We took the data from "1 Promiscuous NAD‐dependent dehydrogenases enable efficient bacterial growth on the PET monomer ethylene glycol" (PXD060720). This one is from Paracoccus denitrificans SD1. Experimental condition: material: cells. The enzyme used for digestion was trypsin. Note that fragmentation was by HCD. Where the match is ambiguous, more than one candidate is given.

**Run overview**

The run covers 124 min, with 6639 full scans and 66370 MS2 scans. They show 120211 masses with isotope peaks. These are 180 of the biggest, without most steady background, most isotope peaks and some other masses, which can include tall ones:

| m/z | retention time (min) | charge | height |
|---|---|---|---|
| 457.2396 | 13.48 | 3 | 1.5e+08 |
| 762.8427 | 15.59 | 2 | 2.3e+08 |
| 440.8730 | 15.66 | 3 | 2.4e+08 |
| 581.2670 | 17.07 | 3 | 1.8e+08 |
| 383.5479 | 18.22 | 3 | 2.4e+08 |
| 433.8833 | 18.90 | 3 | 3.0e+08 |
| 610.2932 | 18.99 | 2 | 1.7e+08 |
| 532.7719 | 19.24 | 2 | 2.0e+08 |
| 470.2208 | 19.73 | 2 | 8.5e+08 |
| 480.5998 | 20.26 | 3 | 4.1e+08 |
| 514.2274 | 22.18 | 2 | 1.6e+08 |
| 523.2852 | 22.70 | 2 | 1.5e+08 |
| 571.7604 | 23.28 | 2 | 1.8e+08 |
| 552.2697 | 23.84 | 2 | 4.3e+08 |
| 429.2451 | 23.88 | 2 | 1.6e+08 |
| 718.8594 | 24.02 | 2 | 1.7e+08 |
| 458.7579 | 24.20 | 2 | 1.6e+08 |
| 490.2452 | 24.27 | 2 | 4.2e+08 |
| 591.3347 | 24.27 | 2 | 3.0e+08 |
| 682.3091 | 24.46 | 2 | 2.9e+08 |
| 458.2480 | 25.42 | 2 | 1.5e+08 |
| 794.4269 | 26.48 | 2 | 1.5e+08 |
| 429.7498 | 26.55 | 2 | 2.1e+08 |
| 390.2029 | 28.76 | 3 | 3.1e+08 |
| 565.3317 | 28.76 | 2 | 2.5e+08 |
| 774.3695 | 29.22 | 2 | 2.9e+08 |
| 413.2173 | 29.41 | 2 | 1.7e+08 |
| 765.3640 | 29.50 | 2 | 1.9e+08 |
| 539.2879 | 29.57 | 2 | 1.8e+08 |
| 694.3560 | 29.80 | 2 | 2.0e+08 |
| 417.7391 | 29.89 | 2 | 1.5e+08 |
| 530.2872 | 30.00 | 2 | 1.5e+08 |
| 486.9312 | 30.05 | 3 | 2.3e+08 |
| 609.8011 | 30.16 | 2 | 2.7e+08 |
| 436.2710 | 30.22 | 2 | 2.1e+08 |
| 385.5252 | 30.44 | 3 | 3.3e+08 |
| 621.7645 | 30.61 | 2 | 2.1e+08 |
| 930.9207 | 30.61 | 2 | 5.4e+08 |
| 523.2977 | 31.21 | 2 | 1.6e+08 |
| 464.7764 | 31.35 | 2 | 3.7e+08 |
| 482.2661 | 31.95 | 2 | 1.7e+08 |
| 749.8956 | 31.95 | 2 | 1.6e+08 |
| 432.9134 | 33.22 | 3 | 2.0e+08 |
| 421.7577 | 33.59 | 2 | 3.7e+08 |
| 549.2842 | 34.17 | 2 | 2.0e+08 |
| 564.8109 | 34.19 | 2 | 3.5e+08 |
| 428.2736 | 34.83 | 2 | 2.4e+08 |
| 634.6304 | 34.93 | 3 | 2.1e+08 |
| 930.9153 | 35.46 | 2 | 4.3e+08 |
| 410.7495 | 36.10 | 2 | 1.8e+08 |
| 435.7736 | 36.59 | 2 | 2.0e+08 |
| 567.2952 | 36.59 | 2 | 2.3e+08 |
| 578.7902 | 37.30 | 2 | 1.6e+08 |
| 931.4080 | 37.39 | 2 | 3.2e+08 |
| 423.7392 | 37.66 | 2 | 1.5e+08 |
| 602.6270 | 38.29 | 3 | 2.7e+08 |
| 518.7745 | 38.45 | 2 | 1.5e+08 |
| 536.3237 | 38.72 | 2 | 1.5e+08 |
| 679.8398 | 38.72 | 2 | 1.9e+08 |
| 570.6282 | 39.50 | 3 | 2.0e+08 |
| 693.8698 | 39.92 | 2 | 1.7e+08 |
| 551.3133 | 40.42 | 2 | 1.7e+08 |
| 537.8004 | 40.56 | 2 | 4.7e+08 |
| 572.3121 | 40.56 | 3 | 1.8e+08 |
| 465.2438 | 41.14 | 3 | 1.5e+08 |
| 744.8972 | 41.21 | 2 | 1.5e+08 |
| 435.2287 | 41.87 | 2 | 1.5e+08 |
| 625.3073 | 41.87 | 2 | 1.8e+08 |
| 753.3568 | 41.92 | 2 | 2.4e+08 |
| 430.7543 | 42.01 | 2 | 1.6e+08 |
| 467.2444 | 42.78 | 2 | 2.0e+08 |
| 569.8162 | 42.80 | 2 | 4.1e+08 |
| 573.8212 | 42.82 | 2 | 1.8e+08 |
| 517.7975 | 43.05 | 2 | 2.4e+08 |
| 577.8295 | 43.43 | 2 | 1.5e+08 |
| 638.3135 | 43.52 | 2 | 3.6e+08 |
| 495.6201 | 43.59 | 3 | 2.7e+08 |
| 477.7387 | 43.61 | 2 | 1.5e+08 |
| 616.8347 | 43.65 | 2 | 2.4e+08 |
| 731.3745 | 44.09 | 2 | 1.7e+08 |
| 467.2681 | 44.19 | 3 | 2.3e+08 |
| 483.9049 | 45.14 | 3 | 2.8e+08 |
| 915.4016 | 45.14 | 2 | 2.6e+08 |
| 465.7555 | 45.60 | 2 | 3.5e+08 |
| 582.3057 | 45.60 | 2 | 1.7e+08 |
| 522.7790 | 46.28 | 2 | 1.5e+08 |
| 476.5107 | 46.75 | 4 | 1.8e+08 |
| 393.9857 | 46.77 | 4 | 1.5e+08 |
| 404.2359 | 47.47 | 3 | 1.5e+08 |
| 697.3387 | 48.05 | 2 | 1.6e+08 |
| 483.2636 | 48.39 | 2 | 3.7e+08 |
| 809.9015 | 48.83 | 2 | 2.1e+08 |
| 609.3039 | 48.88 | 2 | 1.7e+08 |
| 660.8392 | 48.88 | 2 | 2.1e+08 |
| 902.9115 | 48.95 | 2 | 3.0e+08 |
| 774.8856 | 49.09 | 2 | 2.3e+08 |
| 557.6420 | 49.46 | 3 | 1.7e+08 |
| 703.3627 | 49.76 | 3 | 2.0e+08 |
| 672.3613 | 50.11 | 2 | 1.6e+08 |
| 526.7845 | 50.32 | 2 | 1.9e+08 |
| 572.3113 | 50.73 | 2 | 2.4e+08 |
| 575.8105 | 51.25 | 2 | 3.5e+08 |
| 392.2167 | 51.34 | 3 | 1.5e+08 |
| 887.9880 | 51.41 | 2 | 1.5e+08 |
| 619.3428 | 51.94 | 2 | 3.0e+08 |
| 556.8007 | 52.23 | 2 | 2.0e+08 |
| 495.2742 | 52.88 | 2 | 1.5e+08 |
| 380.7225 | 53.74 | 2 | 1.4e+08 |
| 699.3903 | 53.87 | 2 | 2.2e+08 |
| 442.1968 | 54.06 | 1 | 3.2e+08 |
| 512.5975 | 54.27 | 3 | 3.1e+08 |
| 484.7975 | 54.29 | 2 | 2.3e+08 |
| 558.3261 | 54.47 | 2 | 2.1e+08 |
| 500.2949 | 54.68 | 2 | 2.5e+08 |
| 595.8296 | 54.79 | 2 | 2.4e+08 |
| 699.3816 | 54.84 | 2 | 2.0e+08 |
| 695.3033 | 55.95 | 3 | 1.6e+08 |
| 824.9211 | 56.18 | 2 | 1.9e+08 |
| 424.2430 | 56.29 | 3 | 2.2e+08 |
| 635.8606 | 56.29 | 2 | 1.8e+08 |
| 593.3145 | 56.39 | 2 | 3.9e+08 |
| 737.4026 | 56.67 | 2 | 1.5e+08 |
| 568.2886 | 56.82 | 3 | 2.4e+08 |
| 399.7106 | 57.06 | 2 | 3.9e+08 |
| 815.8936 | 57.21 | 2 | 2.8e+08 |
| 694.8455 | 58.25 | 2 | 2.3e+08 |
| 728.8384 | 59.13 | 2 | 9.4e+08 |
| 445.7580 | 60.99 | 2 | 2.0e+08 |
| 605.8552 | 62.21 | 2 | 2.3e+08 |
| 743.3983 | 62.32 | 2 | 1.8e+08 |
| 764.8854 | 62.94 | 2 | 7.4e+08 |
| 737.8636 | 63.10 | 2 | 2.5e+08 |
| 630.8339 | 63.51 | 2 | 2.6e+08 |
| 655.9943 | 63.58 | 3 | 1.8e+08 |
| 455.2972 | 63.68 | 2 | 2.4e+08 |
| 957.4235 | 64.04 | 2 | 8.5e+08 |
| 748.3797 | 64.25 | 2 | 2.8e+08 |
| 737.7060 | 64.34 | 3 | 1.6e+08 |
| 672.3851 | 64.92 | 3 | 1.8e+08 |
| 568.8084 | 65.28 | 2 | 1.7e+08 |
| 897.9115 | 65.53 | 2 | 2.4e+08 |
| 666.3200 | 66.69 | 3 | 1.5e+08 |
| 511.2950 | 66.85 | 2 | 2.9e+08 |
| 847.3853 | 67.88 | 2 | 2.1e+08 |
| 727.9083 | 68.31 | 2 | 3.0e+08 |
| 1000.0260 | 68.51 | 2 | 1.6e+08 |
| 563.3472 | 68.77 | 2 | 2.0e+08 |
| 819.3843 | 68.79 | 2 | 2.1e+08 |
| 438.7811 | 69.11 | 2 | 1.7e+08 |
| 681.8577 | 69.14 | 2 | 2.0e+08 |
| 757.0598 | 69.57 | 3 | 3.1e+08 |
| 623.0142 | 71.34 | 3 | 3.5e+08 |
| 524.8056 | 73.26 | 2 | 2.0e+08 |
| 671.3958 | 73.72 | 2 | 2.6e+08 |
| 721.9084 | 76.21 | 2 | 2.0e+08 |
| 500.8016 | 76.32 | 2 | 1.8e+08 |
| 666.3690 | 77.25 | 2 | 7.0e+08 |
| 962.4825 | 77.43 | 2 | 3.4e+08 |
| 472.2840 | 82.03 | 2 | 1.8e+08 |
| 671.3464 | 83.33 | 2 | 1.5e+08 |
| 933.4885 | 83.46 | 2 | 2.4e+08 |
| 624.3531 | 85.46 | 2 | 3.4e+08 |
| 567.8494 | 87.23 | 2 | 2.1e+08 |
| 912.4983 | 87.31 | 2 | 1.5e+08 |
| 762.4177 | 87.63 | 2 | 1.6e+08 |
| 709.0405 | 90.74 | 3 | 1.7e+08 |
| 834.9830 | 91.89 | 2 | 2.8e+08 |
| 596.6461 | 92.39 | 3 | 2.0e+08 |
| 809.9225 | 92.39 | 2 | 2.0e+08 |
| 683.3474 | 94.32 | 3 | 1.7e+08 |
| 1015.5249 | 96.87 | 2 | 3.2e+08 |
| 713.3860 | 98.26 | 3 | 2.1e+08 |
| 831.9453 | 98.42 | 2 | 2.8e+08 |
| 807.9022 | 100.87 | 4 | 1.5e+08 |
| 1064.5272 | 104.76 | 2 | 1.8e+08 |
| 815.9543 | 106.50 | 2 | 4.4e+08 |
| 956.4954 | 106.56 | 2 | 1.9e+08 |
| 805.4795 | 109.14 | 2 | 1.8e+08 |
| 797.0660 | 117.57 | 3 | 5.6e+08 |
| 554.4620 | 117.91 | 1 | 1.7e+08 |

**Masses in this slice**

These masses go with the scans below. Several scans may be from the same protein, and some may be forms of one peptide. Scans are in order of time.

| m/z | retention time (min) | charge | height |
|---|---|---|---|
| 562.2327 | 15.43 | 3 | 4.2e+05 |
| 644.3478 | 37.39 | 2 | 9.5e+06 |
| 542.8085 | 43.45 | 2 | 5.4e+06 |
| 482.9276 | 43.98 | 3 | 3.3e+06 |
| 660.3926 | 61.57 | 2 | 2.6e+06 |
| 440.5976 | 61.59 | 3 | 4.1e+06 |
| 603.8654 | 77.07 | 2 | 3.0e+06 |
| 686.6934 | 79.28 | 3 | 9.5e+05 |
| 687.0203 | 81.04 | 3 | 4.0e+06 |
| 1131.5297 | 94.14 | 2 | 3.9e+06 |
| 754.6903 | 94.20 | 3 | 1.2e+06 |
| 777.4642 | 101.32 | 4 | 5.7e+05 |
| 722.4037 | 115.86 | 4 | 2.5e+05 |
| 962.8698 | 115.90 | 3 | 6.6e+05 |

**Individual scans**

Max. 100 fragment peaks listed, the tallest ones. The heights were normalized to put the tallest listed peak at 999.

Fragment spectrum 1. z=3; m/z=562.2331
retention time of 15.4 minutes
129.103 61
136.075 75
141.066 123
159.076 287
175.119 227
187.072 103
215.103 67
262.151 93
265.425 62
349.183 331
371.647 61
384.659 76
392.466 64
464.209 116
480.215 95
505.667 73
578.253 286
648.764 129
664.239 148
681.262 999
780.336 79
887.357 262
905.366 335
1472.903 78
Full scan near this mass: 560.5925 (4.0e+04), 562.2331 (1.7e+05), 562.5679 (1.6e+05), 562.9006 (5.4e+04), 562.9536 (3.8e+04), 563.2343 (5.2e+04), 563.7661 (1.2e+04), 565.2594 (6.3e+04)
Peak annotations:
- 175.119: y1 +R
- 262.151: y2 +S
- 349.183: y3 +S
- 464.209: y4 +D
- 578.253: y5 +N
- 681.262: y6 +C
- 780.336: y7 +V
- 648.764: y11(2+)
- 187.072: b2 +GE
- 905.366: b8
- 664.239: y6-NH3
- 887.357: b8-H2O
- 159.076: a2
- 136.075: immonium Y
Match: GETTHYDTVCNDSSR
Match probability: 0.90
Source protein: 6,7-dimethyl-8-ribityllumazine synthase (ribH, A1B2B0)

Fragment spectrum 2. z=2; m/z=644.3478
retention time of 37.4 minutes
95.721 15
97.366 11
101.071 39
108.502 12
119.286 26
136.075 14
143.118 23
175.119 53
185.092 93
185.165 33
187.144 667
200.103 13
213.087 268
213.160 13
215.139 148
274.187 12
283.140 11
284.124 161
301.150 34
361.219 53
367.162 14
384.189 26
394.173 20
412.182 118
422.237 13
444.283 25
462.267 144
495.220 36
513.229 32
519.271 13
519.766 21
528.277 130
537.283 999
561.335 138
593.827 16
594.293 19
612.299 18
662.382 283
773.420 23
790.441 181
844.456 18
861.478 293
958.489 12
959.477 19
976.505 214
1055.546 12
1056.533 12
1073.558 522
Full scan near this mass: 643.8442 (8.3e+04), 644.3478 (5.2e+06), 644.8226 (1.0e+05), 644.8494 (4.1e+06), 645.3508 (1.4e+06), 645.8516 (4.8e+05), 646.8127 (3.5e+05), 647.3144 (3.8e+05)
Peak annotations:
- 175.119: y1 +R
- 274.187: y2 +V
- 361.219: y3 +S
- 462.267: y4 +T
- 561.335: y5 +V
- 662.382: y6 +T
- 790.441: y7 +Q
- 861.478: y8 +A
- 976.505: y9 +D
- 1073.558: y10 +P
- 537.283: y10(2+)
- 593.827: y11(2+) +L
- 215.139: b2 +TL
- 773.420: y7-NH3
- 844.456: y8-NH3
- 422.237: y8-H2O(2+)
- 958.489: y9-H2O
- 959.477: y9-NH3
- 1055.546: y10-H2O
- 1056.533: y10-NH3
- 528.277: y10-H2O(2+)
- 187.144: a2
- 185.092: internal PD-CO
- 200.103: internal AQ
- 213.087: internal PD
- 283.140: internal AQT-H2O
- 284.124: internal PDA
- 301.150: internal AQT
- 412.182: internal PDAQ
- 513.229: internal PDAQT
- 612.299: internal PDAQTV
- 101.071: immonium Q
Match: TLPDAQTVTSVR
Match probability: 0.99
Source protein: ferredoxin--NADP(+) reductase (Pden_0658, A1AZS6)

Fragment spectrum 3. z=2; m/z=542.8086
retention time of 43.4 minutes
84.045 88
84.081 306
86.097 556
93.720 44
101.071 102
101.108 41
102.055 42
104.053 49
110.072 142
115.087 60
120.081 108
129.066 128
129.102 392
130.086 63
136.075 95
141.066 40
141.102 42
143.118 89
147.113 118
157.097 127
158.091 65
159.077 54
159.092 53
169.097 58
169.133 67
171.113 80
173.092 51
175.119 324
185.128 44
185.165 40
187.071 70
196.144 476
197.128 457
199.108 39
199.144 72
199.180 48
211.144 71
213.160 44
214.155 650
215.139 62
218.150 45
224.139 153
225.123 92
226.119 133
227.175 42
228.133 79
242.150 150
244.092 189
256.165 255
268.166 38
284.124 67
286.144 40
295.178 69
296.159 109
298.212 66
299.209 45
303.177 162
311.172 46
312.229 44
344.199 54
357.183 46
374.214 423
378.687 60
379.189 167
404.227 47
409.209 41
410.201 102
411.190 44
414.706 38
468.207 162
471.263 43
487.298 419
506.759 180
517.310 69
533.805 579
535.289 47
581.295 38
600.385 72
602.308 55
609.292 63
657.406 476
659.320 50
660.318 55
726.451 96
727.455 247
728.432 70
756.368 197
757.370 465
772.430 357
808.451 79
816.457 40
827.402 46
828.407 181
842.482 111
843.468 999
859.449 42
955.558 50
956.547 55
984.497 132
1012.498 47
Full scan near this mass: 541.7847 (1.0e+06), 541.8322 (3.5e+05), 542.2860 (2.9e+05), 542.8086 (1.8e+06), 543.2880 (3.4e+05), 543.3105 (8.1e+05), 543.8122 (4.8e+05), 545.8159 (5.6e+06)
Peak annotations:
- 175.119: y1 +R
- 303.177: y3 +GA
- 374.214: y4 +A
- 487.298: y5 +I
- 600.385: y6 +L
- 657.406: y7 +G
- 772.430: y8 +D
- 843.468: y9 +A
- 956.547: y10 +I
- 242.150: b2 +QI
- 158.091: y1-NH3
- 224.139: b2-H2O
- 225.123: b2-NH3
- 295.178: b3-H2O
- 296.159: b3-NH3
- 410.201: b4-H2O
- 411.190: b4-NH3
- 468.207: b5-NH3
- 581.295: b6-NH3
- 101.071: a1
- 214.155: a2
- 533.805: p-H2O(2+)
- 129.066: internal AG
- 143.118: internal GL-CO
- 159.077: internal AD-CO
- 171.113: internal GL
- 185.128: internal IA
- 187.071: internal AD
- 199.180: internal LI-CO
- 227.175: internal LI
- 244.092: internal ADG
- 298.212: internal LIA
- 84.045: immonium Q-NH3
- 86.097: immonium L/I
Match: QIADGLIAGAR
Match probability: 0.99
Source protein: 6,7-dimethyl-8-ribityllumazine synthase (ribH, A1B2B0)

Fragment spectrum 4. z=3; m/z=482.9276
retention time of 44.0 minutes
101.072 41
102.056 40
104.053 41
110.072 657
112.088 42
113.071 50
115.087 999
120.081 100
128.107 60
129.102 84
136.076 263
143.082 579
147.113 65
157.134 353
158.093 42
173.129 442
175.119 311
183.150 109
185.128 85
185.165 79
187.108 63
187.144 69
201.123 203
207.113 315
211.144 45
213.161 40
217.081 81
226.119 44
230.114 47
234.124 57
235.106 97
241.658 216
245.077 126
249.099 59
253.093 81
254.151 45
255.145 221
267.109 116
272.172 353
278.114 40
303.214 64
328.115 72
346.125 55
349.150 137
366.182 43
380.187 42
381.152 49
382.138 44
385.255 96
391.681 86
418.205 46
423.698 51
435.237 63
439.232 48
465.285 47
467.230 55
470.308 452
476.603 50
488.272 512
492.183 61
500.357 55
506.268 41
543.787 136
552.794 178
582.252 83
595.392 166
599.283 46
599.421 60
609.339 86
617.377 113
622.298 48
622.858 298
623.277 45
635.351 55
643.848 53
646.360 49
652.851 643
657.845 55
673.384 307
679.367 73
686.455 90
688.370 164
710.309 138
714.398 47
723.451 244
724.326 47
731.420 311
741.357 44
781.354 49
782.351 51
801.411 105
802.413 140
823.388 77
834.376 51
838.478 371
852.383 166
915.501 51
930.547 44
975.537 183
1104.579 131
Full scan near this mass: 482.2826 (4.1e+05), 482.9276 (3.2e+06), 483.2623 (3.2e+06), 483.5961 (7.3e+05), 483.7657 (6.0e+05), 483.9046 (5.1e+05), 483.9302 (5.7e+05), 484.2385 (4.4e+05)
Peak annotations:
- 175.119: y1 +R
- 272.172: y2 +P
- 385.255: y3 +L
- 241.658: y4(2+) +P
- 595.392: y5 +L
- 723.451: y6 +Q
- 838.478: y7 +D
- 975.537: y8 +H
- 488.272: y8(2+)
- 1104.579: y9 +E
- 552.794: y9(2+)
- 609.339: y10(2+) +I
- 652.851: y11(2+) +S
- 688.370: y12(2+) +A
- 143.082: b2 +AA
- 230.114: b3 +S
- 724.326: b7
- 852.383: b8 +Q
- 158.093: y1-NH3
- 255.145: y2-NH3
- 465.285: y4-NH3
- 543.787: y9-H2O(2+)
- 643.848: y11-H2O(2+)
- 679.367: y12-H2O(2+)
- 834.376: b8-H2O
- 115.087: a2
- 173.129: internal SI-CO
- 183.150: internal LP-CO
- 201.123: internal SI
- 211.144: internal LP
- 249.099: internal EH-H2O
- 253.093: internal HD
- 267.109: internal EH
- 381.152: internal HDQ
- 382.138: internal EHD
- 101.072: immonium Q
- 102.056: immonium E
- 110.072: immonium H
- 112.088: immonium R-NH3
Match: AASIEHDQLPLPR
Match probability: 0.99
Source protein: 6,7-dimethyl-8-ribityllumazine synthase (ribH, A1B2B0)

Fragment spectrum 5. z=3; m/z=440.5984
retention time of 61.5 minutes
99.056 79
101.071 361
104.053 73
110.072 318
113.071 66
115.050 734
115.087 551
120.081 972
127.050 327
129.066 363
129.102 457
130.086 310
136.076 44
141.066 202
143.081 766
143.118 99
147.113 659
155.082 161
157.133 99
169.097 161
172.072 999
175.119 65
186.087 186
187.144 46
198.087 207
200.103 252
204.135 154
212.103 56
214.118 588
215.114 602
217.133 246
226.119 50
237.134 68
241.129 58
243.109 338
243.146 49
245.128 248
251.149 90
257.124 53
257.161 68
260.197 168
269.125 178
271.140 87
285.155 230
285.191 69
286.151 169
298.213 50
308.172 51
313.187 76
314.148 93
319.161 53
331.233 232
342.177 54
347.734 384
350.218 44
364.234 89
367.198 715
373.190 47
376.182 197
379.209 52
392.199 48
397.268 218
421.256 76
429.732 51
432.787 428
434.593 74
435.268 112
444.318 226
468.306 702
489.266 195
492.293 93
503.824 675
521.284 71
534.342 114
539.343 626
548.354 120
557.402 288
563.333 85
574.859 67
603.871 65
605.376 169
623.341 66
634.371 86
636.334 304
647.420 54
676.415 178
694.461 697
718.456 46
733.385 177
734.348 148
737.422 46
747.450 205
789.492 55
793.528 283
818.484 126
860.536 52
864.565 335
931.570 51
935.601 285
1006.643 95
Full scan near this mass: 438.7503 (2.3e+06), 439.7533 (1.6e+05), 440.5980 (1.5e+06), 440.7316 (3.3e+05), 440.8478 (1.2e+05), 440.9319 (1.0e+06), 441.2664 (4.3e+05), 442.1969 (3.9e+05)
Peak annotations:
- 147.113: y1 +K
- 260.197: y2 +L
- 331.233: y3 +A
- 444.318: y4 +I
- 557.402: y5 +L
- 694.461: y6 +H
- 347.734: y6(2+)
- 793.528: y7 +V
- 397.268: y7(2+)
- 864.565: y8 +A
- 432.787: y8(2+)
- 935.601: y9 +A
- 468.306: y9(2+)
- 1006.643: y10 +A
- 503.824: y10(2+)
- 539.343: y11(2+) +A
- 574.859: y12(2+) +A
- 115.050: b2 +GG
- 172.072: b3 +G
- 243.109: b4 +A
- 314.148: b5 +A
- 129.102: y1-H2O
- 130.086: y1-NH3
- 373.190: b10-H2O(2+)
- 429.732: b11-H2O(2+)
- 215.114: a4
- 286.151: a5
- 434.593: p-H2O(3+)
- 101.071: internal GA-CO
- 115.087: internal AA-CO
- 129.066: internal GA
- 143.081: internal AA
- 186.087: internal GGA
- 200.103: internal GAA
- 214.118: internal AAA
- 237.134: internal VH
- 251.149: internal HL
- 257.124: internal GGAA
- 271.140: internal GAAA
- 285.155: internal AAAA
- 298.213: internal LIA
- 308.172: internal AVH
- 313.187: internal AAAV
- 350.218: internal VHL
- 364.234: internal HLI
- 379.209: internal AAVH
- 421.256: internal AVHL
- 435.268: internal HLIA
- 110.072: immonium H
Match: GGGAAAAAVHLIALK
Match probability: 0.99
Source protein: 6,7-dimethyl-8-ribityllumazine synthase (ribH, A1B2B0)

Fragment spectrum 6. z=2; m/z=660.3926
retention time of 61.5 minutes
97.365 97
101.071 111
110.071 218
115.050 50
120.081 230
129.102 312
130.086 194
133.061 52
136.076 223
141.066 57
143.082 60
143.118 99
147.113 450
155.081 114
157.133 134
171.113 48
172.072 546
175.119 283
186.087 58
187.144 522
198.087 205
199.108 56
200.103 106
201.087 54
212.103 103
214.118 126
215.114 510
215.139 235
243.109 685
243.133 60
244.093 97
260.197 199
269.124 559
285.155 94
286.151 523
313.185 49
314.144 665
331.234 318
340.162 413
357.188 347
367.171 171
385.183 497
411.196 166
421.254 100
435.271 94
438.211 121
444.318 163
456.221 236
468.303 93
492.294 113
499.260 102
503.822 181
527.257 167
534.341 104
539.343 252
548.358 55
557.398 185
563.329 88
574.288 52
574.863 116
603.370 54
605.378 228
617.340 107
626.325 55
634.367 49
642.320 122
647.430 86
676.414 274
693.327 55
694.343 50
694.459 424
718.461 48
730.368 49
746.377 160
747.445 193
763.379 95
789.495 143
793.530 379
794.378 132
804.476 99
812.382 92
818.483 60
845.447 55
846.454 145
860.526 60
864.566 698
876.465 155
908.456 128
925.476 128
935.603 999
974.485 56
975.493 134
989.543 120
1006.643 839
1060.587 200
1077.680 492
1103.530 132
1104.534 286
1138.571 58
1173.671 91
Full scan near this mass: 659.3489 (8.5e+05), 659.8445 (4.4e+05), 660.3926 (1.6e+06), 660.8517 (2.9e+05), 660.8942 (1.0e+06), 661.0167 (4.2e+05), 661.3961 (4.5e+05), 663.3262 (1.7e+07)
The same neutral mass as scan 5, in a different charge state and at about the same time. Recurring here: scan 5's y7, y8, y9, y9(2+), y10, y10(2+), y11(2+) and y12(2+).
Peak annotations:
- 147.113: y1 +K
- 260.197: y2 +L
- 331.234: y3 +A
- 444.318: y4 +I
- 557.398: y5 +L
- 694.459: y6 +H
- 793.530: y7 +V
- 864.566: y8 +A
- 935.603: y9 +A
- 468.303: y9(2+)
- 1006.643: y10 +A
- 503.822: y10(2+)
- 1077.680: y11 +A
- 539.343: y11(2+)
- 574.863: y12(2+) +A
- 603.370: y13(2+) +G
- 115.050: b2 +GG
- 172.072: b3 +G
- 243.109: b4 +A
- 314.144: b5 +A
- 385.183: b6 +A
- 456.221: b7 +A
- 527.257: b8 +A
- 626.325: b9 +V
- 763.379: b10 +H
- 876.465: b11 +L
- 989.543: b12 +I
- 1060.587: b13 +A
- 1173.671: b14 +L
- 129.102: y1-H2O
- 130.086: y1-NH3
- 367.171: b6-H2O
- 438.211: b7-H2O
- 215.114: a4
- 286.151: a5
- 357.188: a6
- 499.260: a8
- 143.082: internal AA
- 143.118: internal AV-CO
- 171.113: internal AV
- 186.087: internal GGA
- 200.103: internal GAA
- 214.118: internal AAA
- 285.155: internal AAAA
- 313.185: internal AAAV
- 421.254: internal AVHL
- 435.271: internal HLIA
- 110.071: immonium H
Match: GGGAAAAAVHLIALK
Match probability: 0.99
Source protein: 6,7-dimethyl-8-ribityllumazine synthase (ribH, A1B2B0)

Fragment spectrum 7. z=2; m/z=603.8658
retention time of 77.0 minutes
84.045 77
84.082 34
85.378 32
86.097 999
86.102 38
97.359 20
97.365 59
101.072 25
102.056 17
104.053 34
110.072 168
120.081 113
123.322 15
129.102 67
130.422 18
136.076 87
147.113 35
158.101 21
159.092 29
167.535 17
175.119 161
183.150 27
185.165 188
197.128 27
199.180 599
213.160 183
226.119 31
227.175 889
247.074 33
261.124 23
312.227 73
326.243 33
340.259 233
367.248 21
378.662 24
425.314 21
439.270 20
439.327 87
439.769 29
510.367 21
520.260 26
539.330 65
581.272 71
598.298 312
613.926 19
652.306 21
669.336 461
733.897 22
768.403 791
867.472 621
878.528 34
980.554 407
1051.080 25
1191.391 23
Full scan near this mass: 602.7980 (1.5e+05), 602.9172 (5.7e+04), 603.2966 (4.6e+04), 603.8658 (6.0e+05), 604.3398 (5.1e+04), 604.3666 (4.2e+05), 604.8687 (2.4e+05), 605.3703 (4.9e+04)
Peak annotations:
- 175.119: y1 +R
- 598.298: y4 +PYY
- 669.336: y5 +A
- 768.403: y6 +V
- 867.472: y7 +V
- 980.554: y8 +I
- 227.175: b2 +LL
- 340.259: b3 +I
- 439.327: b4 +V
- 581.272: y4-NH3
- 652.306: y5-NH3
- 199.180: a2
- 185.165: internal IV-CO
- 213.160: internal IV
- 261.124: internal PY
- 312.227: internal IVV
- 326.243: internal LIV
- 425.314: internal LIVV
- 86.097: immonium L/I
- 136.076: immonium Y
Match: LLIVVAPYYR
Match probability: 0.99
Source protein: 6,7-dimethyl-8-ribityllumazine synthase (ribH, A1B2B0)

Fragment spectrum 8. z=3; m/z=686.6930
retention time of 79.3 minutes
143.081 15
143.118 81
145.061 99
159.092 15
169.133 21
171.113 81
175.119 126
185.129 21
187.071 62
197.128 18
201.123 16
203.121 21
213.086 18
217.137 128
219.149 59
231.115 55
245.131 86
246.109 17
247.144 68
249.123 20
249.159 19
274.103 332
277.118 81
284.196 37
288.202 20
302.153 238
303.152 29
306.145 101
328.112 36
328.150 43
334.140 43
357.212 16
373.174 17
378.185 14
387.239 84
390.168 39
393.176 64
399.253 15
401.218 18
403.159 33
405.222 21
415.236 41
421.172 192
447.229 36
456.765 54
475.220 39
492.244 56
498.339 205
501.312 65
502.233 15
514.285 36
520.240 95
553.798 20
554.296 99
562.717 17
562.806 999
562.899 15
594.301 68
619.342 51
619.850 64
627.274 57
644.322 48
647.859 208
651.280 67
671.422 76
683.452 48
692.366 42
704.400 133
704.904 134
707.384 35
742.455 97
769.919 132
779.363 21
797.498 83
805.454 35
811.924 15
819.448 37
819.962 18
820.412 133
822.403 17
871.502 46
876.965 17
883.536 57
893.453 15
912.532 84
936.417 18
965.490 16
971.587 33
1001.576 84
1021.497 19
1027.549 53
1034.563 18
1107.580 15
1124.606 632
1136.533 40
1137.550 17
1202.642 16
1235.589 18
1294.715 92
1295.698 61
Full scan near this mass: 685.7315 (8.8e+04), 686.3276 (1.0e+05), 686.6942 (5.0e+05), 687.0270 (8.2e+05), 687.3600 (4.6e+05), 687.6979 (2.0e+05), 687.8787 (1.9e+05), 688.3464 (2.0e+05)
Peak annotations:
- 175.119: y1 +R
- 288.202: y2 +L
- 498.339: y4 +PI
- 683.452: y6 +GK
- 797.498: y7 +N
- 399.253: y7(2+)
- 912.532: y8 +D
- 456.765: y8(2+)
- 1027.549: y9 +D
- 1124.606: y10 +P
- 562.806: y10(2+)
- 619.342: y11(2+) +L
- 1294.715: y12 +G
- 647.859: y12(2+)
- 704.400: y13(2+) +I
- 769.919: y14(2+) +M
- 819.448: y15(2+) +V
- 145.061: b2 +SG
- 274.103: b3 +E
- 421.172: b4 +F
- 520.240: b5 +V
- 651.280: b6 +M
- 1107.580: y10-NH3
- 553.798: y10-H2O(2+)
- 554.296: y10-NH3(2+)
- 403.159: b4-H2O
- 502.233: b5-H2O
- 246.109: a3
- 393.176: a4
- 492.244: a5
- 143.118: internal IG-CO
- 171.113: internal IG
- 187.071: internal GE
- 203.121: internal VM-CO
- 213.086: internal PD
- 217.137: internal MI-CO
- 219.149: internal FV-CO
- 231.115: internal VM
- 245.131: internal MI
- 247.144: internal FV
- 249.123: internal EF-CO
- 277.118: internal EF
- 284.196: internal IGL
- 302.153: internal MIG
- 328.112: internal PDD
- 334.140: internal GEF
- 378.185: internal FVM
- 401.218: internal VMIG
- 415.236: internal MIGL
- 627.274: internal PDDNGK
- 619.850: y11(2+) 13C
- 704.904: y13(2+) 13C
Match: SGEFVMIGLPDDNGKPILR
Match probability: 0.99
Source protein: ferredoxin--NADP(+) reductase (Pden_0658, A1AZS6)
Probably mixed in: AAYLPLGHVDGAADLFGSGAR, charge 3, m/z 686.68; its peaks: b2 143.081, b3 306.145, y5 447.229, y6 594.301, y7 707.384, y12 1136.533

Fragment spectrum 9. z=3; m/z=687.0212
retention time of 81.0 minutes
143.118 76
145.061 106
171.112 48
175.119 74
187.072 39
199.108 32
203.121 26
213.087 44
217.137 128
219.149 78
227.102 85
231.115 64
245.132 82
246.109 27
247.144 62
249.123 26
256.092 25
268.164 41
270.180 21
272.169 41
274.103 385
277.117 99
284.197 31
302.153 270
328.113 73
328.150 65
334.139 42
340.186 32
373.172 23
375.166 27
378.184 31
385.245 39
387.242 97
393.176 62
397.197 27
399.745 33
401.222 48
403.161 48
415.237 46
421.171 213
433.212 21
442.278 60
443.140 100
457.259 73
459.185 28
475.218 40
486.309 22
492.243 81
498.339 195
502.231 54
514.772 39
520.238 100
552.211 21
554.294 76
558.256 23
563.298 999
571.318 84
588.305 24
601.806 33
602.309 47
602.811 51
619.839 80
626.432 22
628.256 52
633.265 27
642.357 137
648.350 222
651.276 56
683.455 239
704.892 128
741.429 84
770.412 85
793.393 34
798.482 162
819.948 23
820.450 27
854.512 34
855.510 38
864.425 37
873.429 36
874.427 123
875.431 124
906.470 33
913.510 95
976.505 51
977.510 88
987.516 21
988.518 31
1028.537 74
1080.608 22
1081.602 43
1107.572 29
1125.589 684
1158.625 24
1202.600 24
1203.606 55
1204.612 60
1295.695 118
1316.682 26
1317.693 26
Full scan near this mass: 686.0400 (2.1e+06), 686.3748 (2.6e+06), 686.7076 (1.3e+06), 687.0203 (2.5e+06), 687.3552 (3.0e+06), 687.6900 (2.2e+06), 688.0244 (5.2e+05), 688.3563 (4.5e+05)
Against scan 8, this peptide measures about 0.98 Da heavier. The peaks in common include that scan's b2, b3, b4, b5, b6, y1, y4 and y6. Shifted by that mass, divided by the ion's charge: that scan's y7 to 798.482, y7(2+) to 399.745, y8 to 913.510, y8(2+) to 457.259, y9 to 1028.537.
Peak annotations:
- 175.119: y1 +R
- 498.339: y4 +PIL
- 626.432: y5 +K
- 683.455: y6 +G
- 798.482: y7 +N(deam)
- 399.745: y7(2+)
- 913.510: y8 +D
- 457.259: y8(2+)
- 1028.537: y9 +D
- 514.772: y9(2+)
- 1125.589: y10 +P
- 563.298: y10(2+)
- 619.839: y11(2+) +L
- 1295.695: y12 +G
- 648.350: y12(2+)
- 704.892: y13(2+) +I
- 770.412: y14(2+) +M
- 819.948: y15(2+) +V
- 145.061: b2 +SG
- 274.103: b3 +E
- 421.171: b4 +F
- 520.238: b5 +V
- 651.276: b6 +M
- 1107.572: y10-H2O
- 554.294: y10-H2O(2+)
- 977.510: y18-H2O(2+)
- 256.092: b3-H2O
- 403.161: b4-H2O
- 502.231: b5-H2O
- 633.265: b6-H2O
- 246.109: a3
- 393.176: a4
- 492.243: a5
- 143.118: internal IG-CO
- 171.112: internal IG
- 187.072: internal GE
- 203.121: internal VM-CO
- 213.087: internal PD
- 217.137: internal MI-CO
- 219.149: internal FV-CO
- 231.115: internal VM
- 245.132: internal MI
- 247.144: internal FV
- 249.123: internal EF-CO
- 268.164: internal GLP
- 277.117: internal EF
- 284.197: internal IGL
- 302.153: internal MIG
- 328.113: internal PDD
- 334.139: internal GEF
- 378.184: internal FVM
- 401.222: internal VMIG
- 415.237: internal MIGL
- 443.140: internal PDDN(deam)
- 628.256: internal PDDN(deam)GK
- 820.450: y15(2+) 13C
Match: SGEFVMIGLPDDN(deam)GKPILR
Match probability: 0.99
Source protein: ferredoxin--NADP(+) reductase (Pden_0658, A1AZS6)

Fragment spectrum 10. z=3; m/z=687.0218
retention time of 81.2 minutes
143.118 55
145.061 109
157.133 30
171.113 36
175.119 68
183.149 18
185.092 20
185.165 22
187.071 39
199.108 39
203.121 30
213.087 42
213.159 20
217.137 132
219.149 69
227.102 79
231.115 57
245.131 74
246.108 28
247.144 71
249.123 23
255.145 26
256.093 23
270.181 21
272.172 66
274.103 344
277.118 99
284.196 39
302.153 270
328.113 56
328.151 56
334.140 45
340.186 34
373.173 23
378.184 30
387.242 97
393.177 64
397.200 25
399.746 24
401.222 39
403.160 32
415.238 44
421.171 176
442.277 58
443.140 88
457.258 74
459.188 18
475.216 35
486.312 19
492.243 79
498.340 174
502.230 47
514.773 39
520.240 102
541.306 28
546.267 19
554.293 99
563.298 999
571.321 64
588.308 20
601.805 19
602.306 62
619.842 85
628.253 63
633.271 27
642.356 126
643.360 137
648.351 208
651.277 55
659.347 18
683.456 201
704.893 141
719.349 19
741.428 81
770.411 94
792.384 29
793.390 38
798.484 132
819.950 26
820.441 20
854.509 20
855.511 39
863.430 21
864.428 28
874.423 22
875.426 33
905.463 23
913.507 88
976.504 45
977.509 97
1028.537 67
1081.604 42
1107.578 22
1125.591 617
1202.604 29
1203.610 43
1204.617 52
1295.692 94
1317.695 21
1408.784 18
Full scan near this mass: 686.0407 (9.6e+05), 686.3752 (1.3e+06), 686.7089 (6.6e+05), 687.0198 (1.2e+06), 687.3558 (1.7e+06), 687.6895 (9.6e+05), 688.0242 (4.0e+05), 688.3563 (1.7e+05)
Same precursor as scan 9 and at about the same time. Recurring here: that scan's y10, y10(2+), y11(2+), y12, y12(2+), y13(2+), y14(2+) and y15(2+).
Peak annotations:
- 175.119: y1 +R
- 498.340: y4 +PIL
- 683.456: y6 +GK
- 798.484: y7 +N(deam)
- 399.746: y7(2+)
- 913.507: y8 +D
- 457.258: y8(2+)
- 1028.537: y9 +D
- 514.773: y9(2+)
- 1125.591: y10 +P
- 563.298: y10(2+)
- 619.842: y11(2+) +L
- 1295.692: y12 +G
- 648.351: y12(2+)
- 1408.784: y13 +I
- 704.893: y13(2+)
- 770.411: y14(2+) +M
- 819.950: y15(2+) +V
- 145.061: b2 +SG
- 274.103: b3 +E
- 421.171: b4 +F
- 520.240: b5 +V
- 651.277: b6 +M
- 1107.578: y10-H2O
- 554.293: y10-H2O(2+)
- 977.509: y18-H2O(2+)
- 256.093: b3-H2O
- 403.160: b4-H2O
- 502.230: b5-H2O
- 633.271: b6-H2O
- 246.108: a3
- 393.177: a4
- 492.243: a5
- 143.118: internal IG-CO
- 171.113: internal IG
- 185.092: internal PD-CO
- 187.071: internal GE
- 203.121: internal VM-CO
- 213.087: internal PD
- 217.137: internal MI-CO
- 219.149: internal FV-CO
- 231.115: internal VM
- 245.131: internal MI
- 247.144: internal FV
- 249.123: internal EF-CO
- 277.118: internal EF
- 284.196: internal IGL
- 302.153: internal MIG
- 328.113: internal PDD
- 334.140: internal GEF
- 378.184: internal FVM
- 401.222: internal VMIG
- 415.238: internal MIGL
- 443.140: internal PDDN(deam)
- 628.253: internal PDDN(deam)GK
Match: SGEFVMIGLPDDN(deam)GKPILR
Match probability: 0.99
Source protein: ferredoxin--NADP(+) reductase (Pden_0658, A1AZS6)

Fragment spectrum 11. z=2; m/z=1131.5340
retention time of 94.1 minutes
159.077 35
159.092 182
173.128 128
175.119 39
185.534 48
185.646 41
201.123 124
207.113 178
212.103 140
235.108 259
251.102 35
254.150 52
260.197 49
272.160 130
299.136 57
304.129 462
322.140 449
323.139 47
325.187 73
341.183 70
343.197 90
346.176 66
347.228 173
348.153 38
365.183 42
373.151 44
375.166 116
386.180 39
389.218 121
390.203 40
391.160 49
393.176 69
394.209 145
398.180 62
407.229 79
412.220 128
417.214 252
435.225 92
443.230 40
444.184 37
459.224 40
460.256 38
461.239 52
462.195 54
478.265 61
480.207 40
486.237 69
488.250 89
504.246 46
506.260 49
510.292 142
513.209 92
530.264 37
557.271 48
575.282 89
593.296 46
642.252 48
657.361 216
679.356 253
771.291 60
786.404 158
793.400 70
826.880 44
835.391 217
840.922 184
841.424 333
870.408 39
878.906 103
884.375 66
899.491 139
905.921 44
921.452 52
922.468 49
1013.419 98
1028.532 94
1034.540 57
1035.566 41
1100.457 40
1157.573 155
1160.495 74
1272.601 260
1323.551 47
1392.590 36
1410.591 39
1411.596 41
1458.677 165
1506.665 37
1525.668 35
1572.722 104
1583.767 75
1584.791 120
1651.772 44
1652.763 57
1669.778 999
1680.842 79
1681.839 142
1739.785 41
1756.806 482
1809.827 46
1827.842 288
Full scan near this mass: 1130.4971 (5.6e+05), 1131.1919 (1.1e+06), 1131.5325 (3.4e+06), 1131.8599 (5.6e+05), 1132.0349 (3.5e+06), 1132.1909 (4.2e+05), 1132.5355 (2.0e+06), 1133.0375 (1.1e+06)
Peak annotations:
- 260.197: y2 +IK
- 347.228: y3 +S
- 510.292: y4 +Y
- 657.361: y5 +F
- 786.404: y6 +E
- 899.491: y7 +L
- 1028.532: y8 +E
- 1157.573: y9 +E
- 1272.601: y10 +D
- 1458.677: y11 +W
- 1572.722: y12 +N
- 1669.778: y13 +P
- 835.391: y13(2+)
- 1756.806: y14 +S
- 878.906: y14(2+)
- 1827.842: y15 +A
- 235.108: b2 +AY
- 322.140: b3 +S
- 435.225: b4 +I
- 506.260: b5 +A
- 593.296: b6 +S
- 1651.772: y13-H2O
- 826.880: y13-NH3(2+)
- 1739.785: y14-NH3
- 1809.827: y15-H2O
- 304.129: b3-H2O
- 417.214: b4-H2O
- 488.250: b5-H2O
- 575.282: b6-H2O
- 207.113: a2
- 407.229: a4
- 478.265: a5
- 159.077: internal AS
- 173.128: internal SI-CO
- 201.123: internal SI
- 212.103: internal PN
- 251.102: internal YS
- 254.150: internal SIA-H2O
- 272.160: internal SIA
- 299.136: internal SPN
- 390.203: internal LEF
- 398.180: internal PNW
- 513.209: internal PNWD
- 642.252: internal PNWDE
- 771.291: internal PNWDEE
- 159.092: immonium W
- 1652.763: y13-H2O 13C
Match: AYSIASPNWDEELEFYSIK
Match probability: 0.99
Source protein: ferredoxin--NADP(+) reductase (Pden_0658, A1AZS6)
Probably mixed in: WQAVEVTDSETYDWPPTSTYIQNPPYFR, charge 3, m/z 1130.86; its peaks: y1 175.119, b3 386.180, y5 679.356, y6 793.400, y7 921.452, y8 1034.540, y14 1680.842

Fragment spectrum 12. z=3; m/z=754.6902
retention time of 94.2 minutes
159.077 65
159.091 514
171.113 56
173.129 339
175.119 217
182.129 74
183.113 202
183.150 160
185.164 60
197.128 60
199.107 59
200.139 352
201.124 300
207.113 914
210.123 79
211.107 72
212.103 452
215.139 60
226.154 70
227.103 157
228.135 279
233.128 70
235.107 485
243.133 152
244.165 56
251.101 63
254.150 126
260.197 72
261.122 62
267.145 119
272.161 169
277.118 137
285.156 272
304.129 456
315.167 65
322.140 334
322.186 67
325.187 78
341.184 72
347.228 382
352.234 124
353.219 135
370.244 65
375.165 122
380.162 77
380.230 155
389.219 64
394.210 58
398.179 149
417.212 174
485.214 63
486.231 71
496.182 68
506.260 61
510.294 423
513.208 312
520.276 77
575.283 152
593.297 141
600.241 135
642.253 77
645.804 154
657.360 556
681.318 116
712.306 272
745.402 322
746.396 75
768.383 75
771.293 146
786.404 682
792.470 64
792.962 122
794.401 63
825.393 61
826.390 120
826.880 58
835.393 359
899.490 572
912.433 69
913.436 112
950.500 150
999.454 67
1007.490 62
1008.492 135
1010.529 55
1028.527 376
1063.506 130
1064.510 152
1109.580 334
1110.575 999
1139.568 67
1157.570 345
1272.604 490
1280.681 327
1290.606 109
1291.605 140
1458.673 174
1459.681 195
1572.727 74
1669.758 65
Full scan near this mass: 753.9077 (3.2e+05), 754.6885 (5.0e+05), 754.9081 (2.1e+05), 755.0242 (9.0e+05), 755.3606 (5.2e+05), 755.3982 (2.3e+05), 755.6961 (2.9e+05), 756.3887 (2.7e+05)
The same neutral mass as scan 11, in a different charge state and at about the same time. The peaks in common include scan 11's y7, y8, y9, y10, y11, y12, y13 and y13(2+).
Peak annotations:
- 260.197: y2 +IK
- 347.228: y3 +S
- 510.294: y4 +Y
- 657.360: y5 +F
- 786.404: y6 +E
- 899.490: y7 +L
- 1028.527: y8 +E
- 1157.570: y9 +E
- 1272.604: y10 +D
- 1458.673: y11 +W
- 1572.727: y12 +N
- 1669.758: y13 +P
- 835.393: y13(2+)
- 235.107: b2 +AY
- 322.140: b3 +S
- 506.260: b5 +IA
- 593.297: b6 +S
- 768.383: y6-H2O
- 1010.529: y8-H2O
- 1139.568: y9-H2O
- 826.390: y13-H2O(2+)
- 826.880: y13-NH3(2+)
- 304.129: b3-H2O
- 417.212: b4-H2O
- 575.283: b6-H2O
- 207.113: a2
- 159.077: internal AS
- 173.129: internal SI-CO
- 183.113: internal SI-H2O
- 201.124: internal SI
- 212.103: internal PN
- 215.139: internal EL-CO
- 243.133: internal EL
- 251.101: internal YS
- 254.150: internal SIA-H2O
- 272.161: internal SIA
- 277.118: internal EF
- 485.214: internal SPNW
- 513.208: internal PNWD
- 642.253: internal PNWDE
- 771.293: internal PNWDEE
- 159.091: immonium W
- 1459.681: y11 13C
Match: AYSIASPNWDEELEFYSIK
Match probability: 0.99
Source protein: ferredoxin--NADP(+) reductase (Pden_0658, A1AZS6)

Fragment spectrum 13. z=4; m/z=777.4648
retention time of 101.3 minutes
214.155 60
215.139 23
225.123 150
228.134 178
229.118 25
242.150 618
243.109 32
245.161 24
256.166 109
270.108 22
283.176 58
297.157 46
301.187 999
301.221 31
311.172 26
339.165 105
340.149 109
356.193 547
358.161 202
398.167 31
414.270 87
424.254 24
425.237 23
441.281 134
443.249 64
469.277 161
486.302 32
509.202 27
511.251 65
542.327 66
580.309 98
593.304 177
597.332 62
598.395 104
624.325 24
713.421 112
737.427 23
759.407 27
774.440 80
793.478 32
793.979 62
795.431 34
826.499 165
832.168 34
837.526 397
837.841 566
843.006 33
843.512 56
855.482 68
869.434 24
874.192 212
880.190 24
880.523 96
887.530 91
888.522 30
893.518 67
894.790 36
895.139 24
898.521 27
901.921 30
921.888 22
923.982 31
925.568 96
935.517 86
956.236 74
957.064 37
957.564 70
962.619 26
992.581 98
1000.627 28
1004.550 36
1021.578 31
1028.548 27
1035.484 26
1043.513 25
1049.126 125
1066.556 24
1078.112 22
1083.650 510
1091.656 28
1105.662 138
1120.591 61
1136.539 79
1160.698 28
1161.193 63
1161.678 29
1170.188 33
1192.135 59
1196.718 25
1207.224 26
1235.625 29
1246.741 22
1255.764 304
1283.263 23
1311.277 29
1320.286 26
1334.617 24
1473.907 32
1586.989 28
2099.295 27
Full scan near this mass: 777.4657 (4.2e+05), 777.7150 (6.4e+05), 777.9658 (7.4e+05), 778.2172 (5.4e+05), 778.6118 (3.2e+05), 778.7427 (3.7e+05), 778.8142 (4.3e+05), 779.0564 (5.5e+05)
Peak annotations:
- 301.187: y3 +PGK
- 414.270: y4 +L
- 598.395: y6 +AL
- 713.421: y7 +D
- 826.499: y8 +L
- 925.568: y9 +V
- 1196.718: y12 +GTL
- 1000.627: y19(2+)
- 1207.224: y23(2+)
- 1255.764: y24(2+) +P
- 880.190: y25(3+) +Q
- 242.150: b2 +LQ
- 356.193: b3 +N
- 469.277: b4 +I
- 597.332: b5 +Q
- 898.521: b25(3+)
- 283.176: y3-H2O
- 1170.188: y22-NH3(2+)
- 1246.741: y24-H2O(2+)
- 1311.277: y25-NH3(2+)
- 225.123: b2-NH3
- 339.165: b3-NH3
- 580.309: b5-NH3
- 214.155: a2
- 441.281: a4
- 215.139: internal TL
- 228.134: internal NI
- 229.118: internal LD
- 243.109: internal QN
- 270.108: internal PGD
- 398.167: internal QPGD
- 511.251: internal PGDQI
Match: LQNIQPGDQIILRPKPVGTLVLDALLPGK
Match probability: 0.90
Source protein: ferredoxin--NADP(+) reductase (Pden_0658, A1AZS6)
Probably mixed in: ELDIPVIALSQLSR, charge 2, m/z 777.45; its peaks: b3 358.161, y7 774.440, y8 887.530, y10 1083.650

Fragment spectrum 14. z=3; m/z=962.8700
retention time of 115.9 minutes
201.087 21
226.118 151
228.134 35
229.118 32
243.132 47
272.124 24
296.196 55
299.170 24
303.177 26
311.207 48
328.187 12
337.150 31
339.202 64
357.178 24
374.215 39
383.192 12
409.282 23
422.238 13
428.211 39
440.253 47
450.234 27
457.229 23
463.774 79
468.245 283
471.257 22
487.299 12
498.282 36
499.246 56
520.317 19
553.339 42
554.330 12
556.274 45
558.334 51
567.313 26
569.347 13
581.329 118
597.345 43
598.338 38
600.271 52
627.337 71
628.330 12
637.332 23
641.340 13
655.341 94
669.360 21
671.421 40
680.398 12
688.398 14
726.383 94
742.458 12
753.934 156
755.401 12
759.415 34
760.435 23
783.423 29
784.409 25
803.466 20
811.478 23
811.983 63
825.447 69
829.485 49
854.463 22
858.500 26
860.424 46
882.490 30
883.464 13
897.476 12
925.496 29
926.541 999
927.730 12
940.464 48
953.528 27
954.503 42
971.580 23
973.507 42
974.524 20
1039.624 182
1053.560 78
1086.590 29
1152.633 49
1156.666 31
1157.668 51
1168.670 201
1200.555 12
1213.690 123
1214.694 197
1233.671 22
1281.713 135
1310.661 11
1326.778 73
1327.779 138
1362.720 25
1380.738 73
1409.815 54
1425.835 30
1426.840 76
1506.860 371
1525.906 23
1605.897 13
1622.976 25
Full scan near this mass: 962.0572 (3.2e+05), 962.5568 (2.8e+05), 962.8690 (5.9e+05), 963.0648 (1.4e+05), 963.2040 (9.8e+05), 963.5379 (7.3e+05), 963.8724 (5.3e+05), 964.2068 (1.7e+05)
Peak annotations:
- 303.177: y3 +AGR
- 374.215: y4 +A
- 487.299: y5 +L
- 558.334: y6 +A
- 671.421: y7 +I
- 742.458: y8 +A
- 829.485: y9 +S
- 926.541: y10 +P
- 463.774: y10(2+)
- 1039.624: y11 +I
- 520.317: y11(2+)
- 1168.670: y12 +E
- 1409.815: y15 +GAL
- 1506.860: y16 +P
- 753.934: y16(2+)
- 803.466: y17(2+) +V
- 228.134: b3 +GVA
- 357.178: b4 +E
- 428.211: b5 +A
- 499.246: b6 +A
- 556.274: b7 +G
- 655.341: b8 +V
- 726.383: b9 +A
- 825.447: b10 +V
- 940.464: b11 +D
- 1053.560: b12 +L
- 1152.633: b13 +V
- 1380.738: b15 +EV
- 811.478: y9-H2O
- 1157.668: y24-NH3(2+)
- 637.332: b8-H2O
- 1362.720: b15-H2O
- 471.257: a6
- 201.087: internal AE
- 226.118: internal PGA
- 229.118: internal DL
- 243.132: internal LE
- 272.124: internal AEA
- 299.170: internal AAGV
- 328.187: internal VDL
- 339.202: internal PGAL
- 383.192: internal EVPG
- 440.253: internal PSAIA
- 457.229: internal DLVE
- 468.245: internal PGALE
- 553.339: internal PSAIAL
- 581.329: internal PGALEI
Match: GVAEAAGVAVDLVEVPGALEIPSAIALAAGR
Match probability: 0.99
Source protein: 6,7-dimethyl-8-ribityllumazine synthase (ribH, A1B2B0)

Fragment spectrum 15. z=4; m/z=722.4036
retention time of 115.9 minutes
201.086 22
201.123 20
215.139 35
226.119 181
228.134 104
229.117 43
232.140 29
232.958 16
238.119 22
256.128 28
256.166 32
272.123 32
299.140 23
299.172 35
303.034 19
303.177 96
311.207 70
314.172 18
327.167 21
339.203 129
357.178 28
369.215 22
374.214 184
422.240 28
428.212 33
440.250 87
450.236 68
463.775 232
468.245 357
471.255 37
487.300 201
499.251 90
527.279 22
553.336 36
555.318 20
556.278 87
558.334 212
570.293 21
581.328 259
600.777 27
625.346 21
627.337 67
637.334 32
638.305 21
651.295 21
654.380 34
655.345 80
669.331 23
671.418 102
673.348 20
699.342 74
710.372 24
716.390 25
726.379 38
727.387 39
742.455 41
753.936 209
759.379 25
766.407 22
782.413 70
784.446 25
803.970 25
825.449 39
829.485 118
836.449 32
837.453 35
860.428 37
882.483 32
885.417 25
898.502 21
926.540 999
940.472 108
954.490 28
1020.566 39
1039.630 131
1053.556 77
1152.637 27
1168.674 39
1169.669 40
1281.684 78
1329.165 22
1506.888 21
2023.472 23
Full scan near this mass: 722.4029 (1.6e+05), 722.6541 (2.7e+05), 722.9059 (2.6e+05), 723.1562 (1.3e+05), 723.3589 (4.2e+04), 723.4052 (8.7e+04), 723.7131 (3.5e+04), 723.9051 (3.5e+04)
Same neutral mass as scan 14, at another charge and at about the same time. Shared peaks include scan 14's y8, y9, y10, y10(2+), y11, y12, y16 and y16(2+).
Peak annotations:
- 232.140: y2 +GR
- 303.177: y3 +A
- 374.214: y4 +A
- 487.300: y5 +L
- 558.334: y6 +A
- 671.418: y7 +I
- 742.455: y8 +A
- 829.485: y9 +S
- 926.540: y10 +P
- 463.775: y10(2+)
- 1039.630: y11 +I
- 1168.674: y12 +E
- 1506.888: y16
- 753.936: y16(2+)
- 228.134: b3 +GVA
- 357.178: b4 +E
- 428.212: b5 +A
- 499.251: b6 +A
- 556.278: b7 +G
- 655.345: b8 +V
- 726.379: b9 +A
- 825.449: b10 +V
- 940.472: b11 +D
- 1053.556: b12 +L
- 1152.637: b13 +V
- 1281.684: b14 +E
- 637.334: b8-H2O
- 471.255: a6
- 201.086: internal AE
- 201.123: internal DL-CO
- 226.119: internal PGA
- 229.117: internal DL
- 238.119: internal PSA-H2O
- 256.128: internal PSA
- 256.166: internal AIA
- 272.123: internal AEA
- 299.172: internal AAGV
- 314.172: internal ALE
- 339.203: internal PGAL
- 369.215: internal IPSA
- 440.250: internal PSAIA
- 468.245: internal PGALE
- 553.336: internal PSAIAL
- 581.328: internal PGALEI
- 1169.669: y12 13C
Match: GVAEAAGVAVDLVEVPGALEIPSAIALAAGR
Match probability: 0.99
Source protein: 6,7-dimethyl-8-ribityllumazine synthase (ribH, A1B2B0)

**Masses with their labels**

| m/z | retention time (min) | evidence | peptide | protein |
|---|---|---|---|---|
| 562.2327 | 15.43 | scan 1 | GETTHYDTVCNDSSR | ribH |
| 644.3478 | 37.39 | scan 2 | TLPDAQTVTSVR | ferredoxin--NADP(+) reductase (A1AZS6) |
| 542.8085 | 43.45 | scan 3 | QIADGLIAGAR | ribH |
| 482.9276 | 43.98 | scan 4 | AASIEHDQLPLPR | ribH |
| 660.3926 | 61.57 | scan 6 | GGGAAAAAVHLIALK | ribH |
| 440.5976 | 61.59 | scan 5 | GGGAAAAAVHLIALK | ribH |
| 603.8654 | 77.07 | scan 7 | LLIVVAPYYR | ribH |
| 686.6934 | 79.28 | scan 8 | SGEFVMIGLPDDNGKPILR | ferredoxin--NADP(+) reductase (A1AZS6) |
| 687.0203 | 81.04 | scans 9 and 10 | SGEFVMIGLPDDN(deam)GKPILR | ferredoxin--NADP(+) reductase (A1AZS6) |
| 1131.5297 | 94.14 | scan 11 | AYSIASPNWDEELEFYSIK | ferredoxin--NADP(+) reductase (A1AZS6) |
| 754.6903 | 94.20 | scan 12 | AYSIASPNWDEELEFYSIK | ferredoxin--NADP(+) reductase (A1AZS6) |
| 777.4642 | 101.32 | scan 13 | LQNIQPGDQIILRPKPVGTLVLDALLPGK | ferredoxin--NADP(+) reductase (A1AZS6) |
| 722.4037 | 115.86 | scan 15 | GVAEAAGVAVDLVEVPGALEIPSAIALAAGR | ribH |
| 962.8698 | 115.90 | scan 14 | GVAEAAGVAVDLVEVPGALEIPSAIALAAGR | ribH |

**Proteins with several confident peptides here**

- Scans 1, 3, 4, 5, 6, 7, 14 and 15: 6 peptides of 6,7-dimethyl-8-ribityllumazine synthase (ribH, A1B2B0). These scans cover residues 2-14, 21-72, 87-101 and 138-152 of its 183 residues.
- Scans 2, 8, 9, 10, 11, 12 and 13: 4 peptides of ferredoxin--NADP(+) reductase (Pden_0658, A1AZS6). These scans cover residues 16-27, 48-85 and 95-123 of its 278 residues.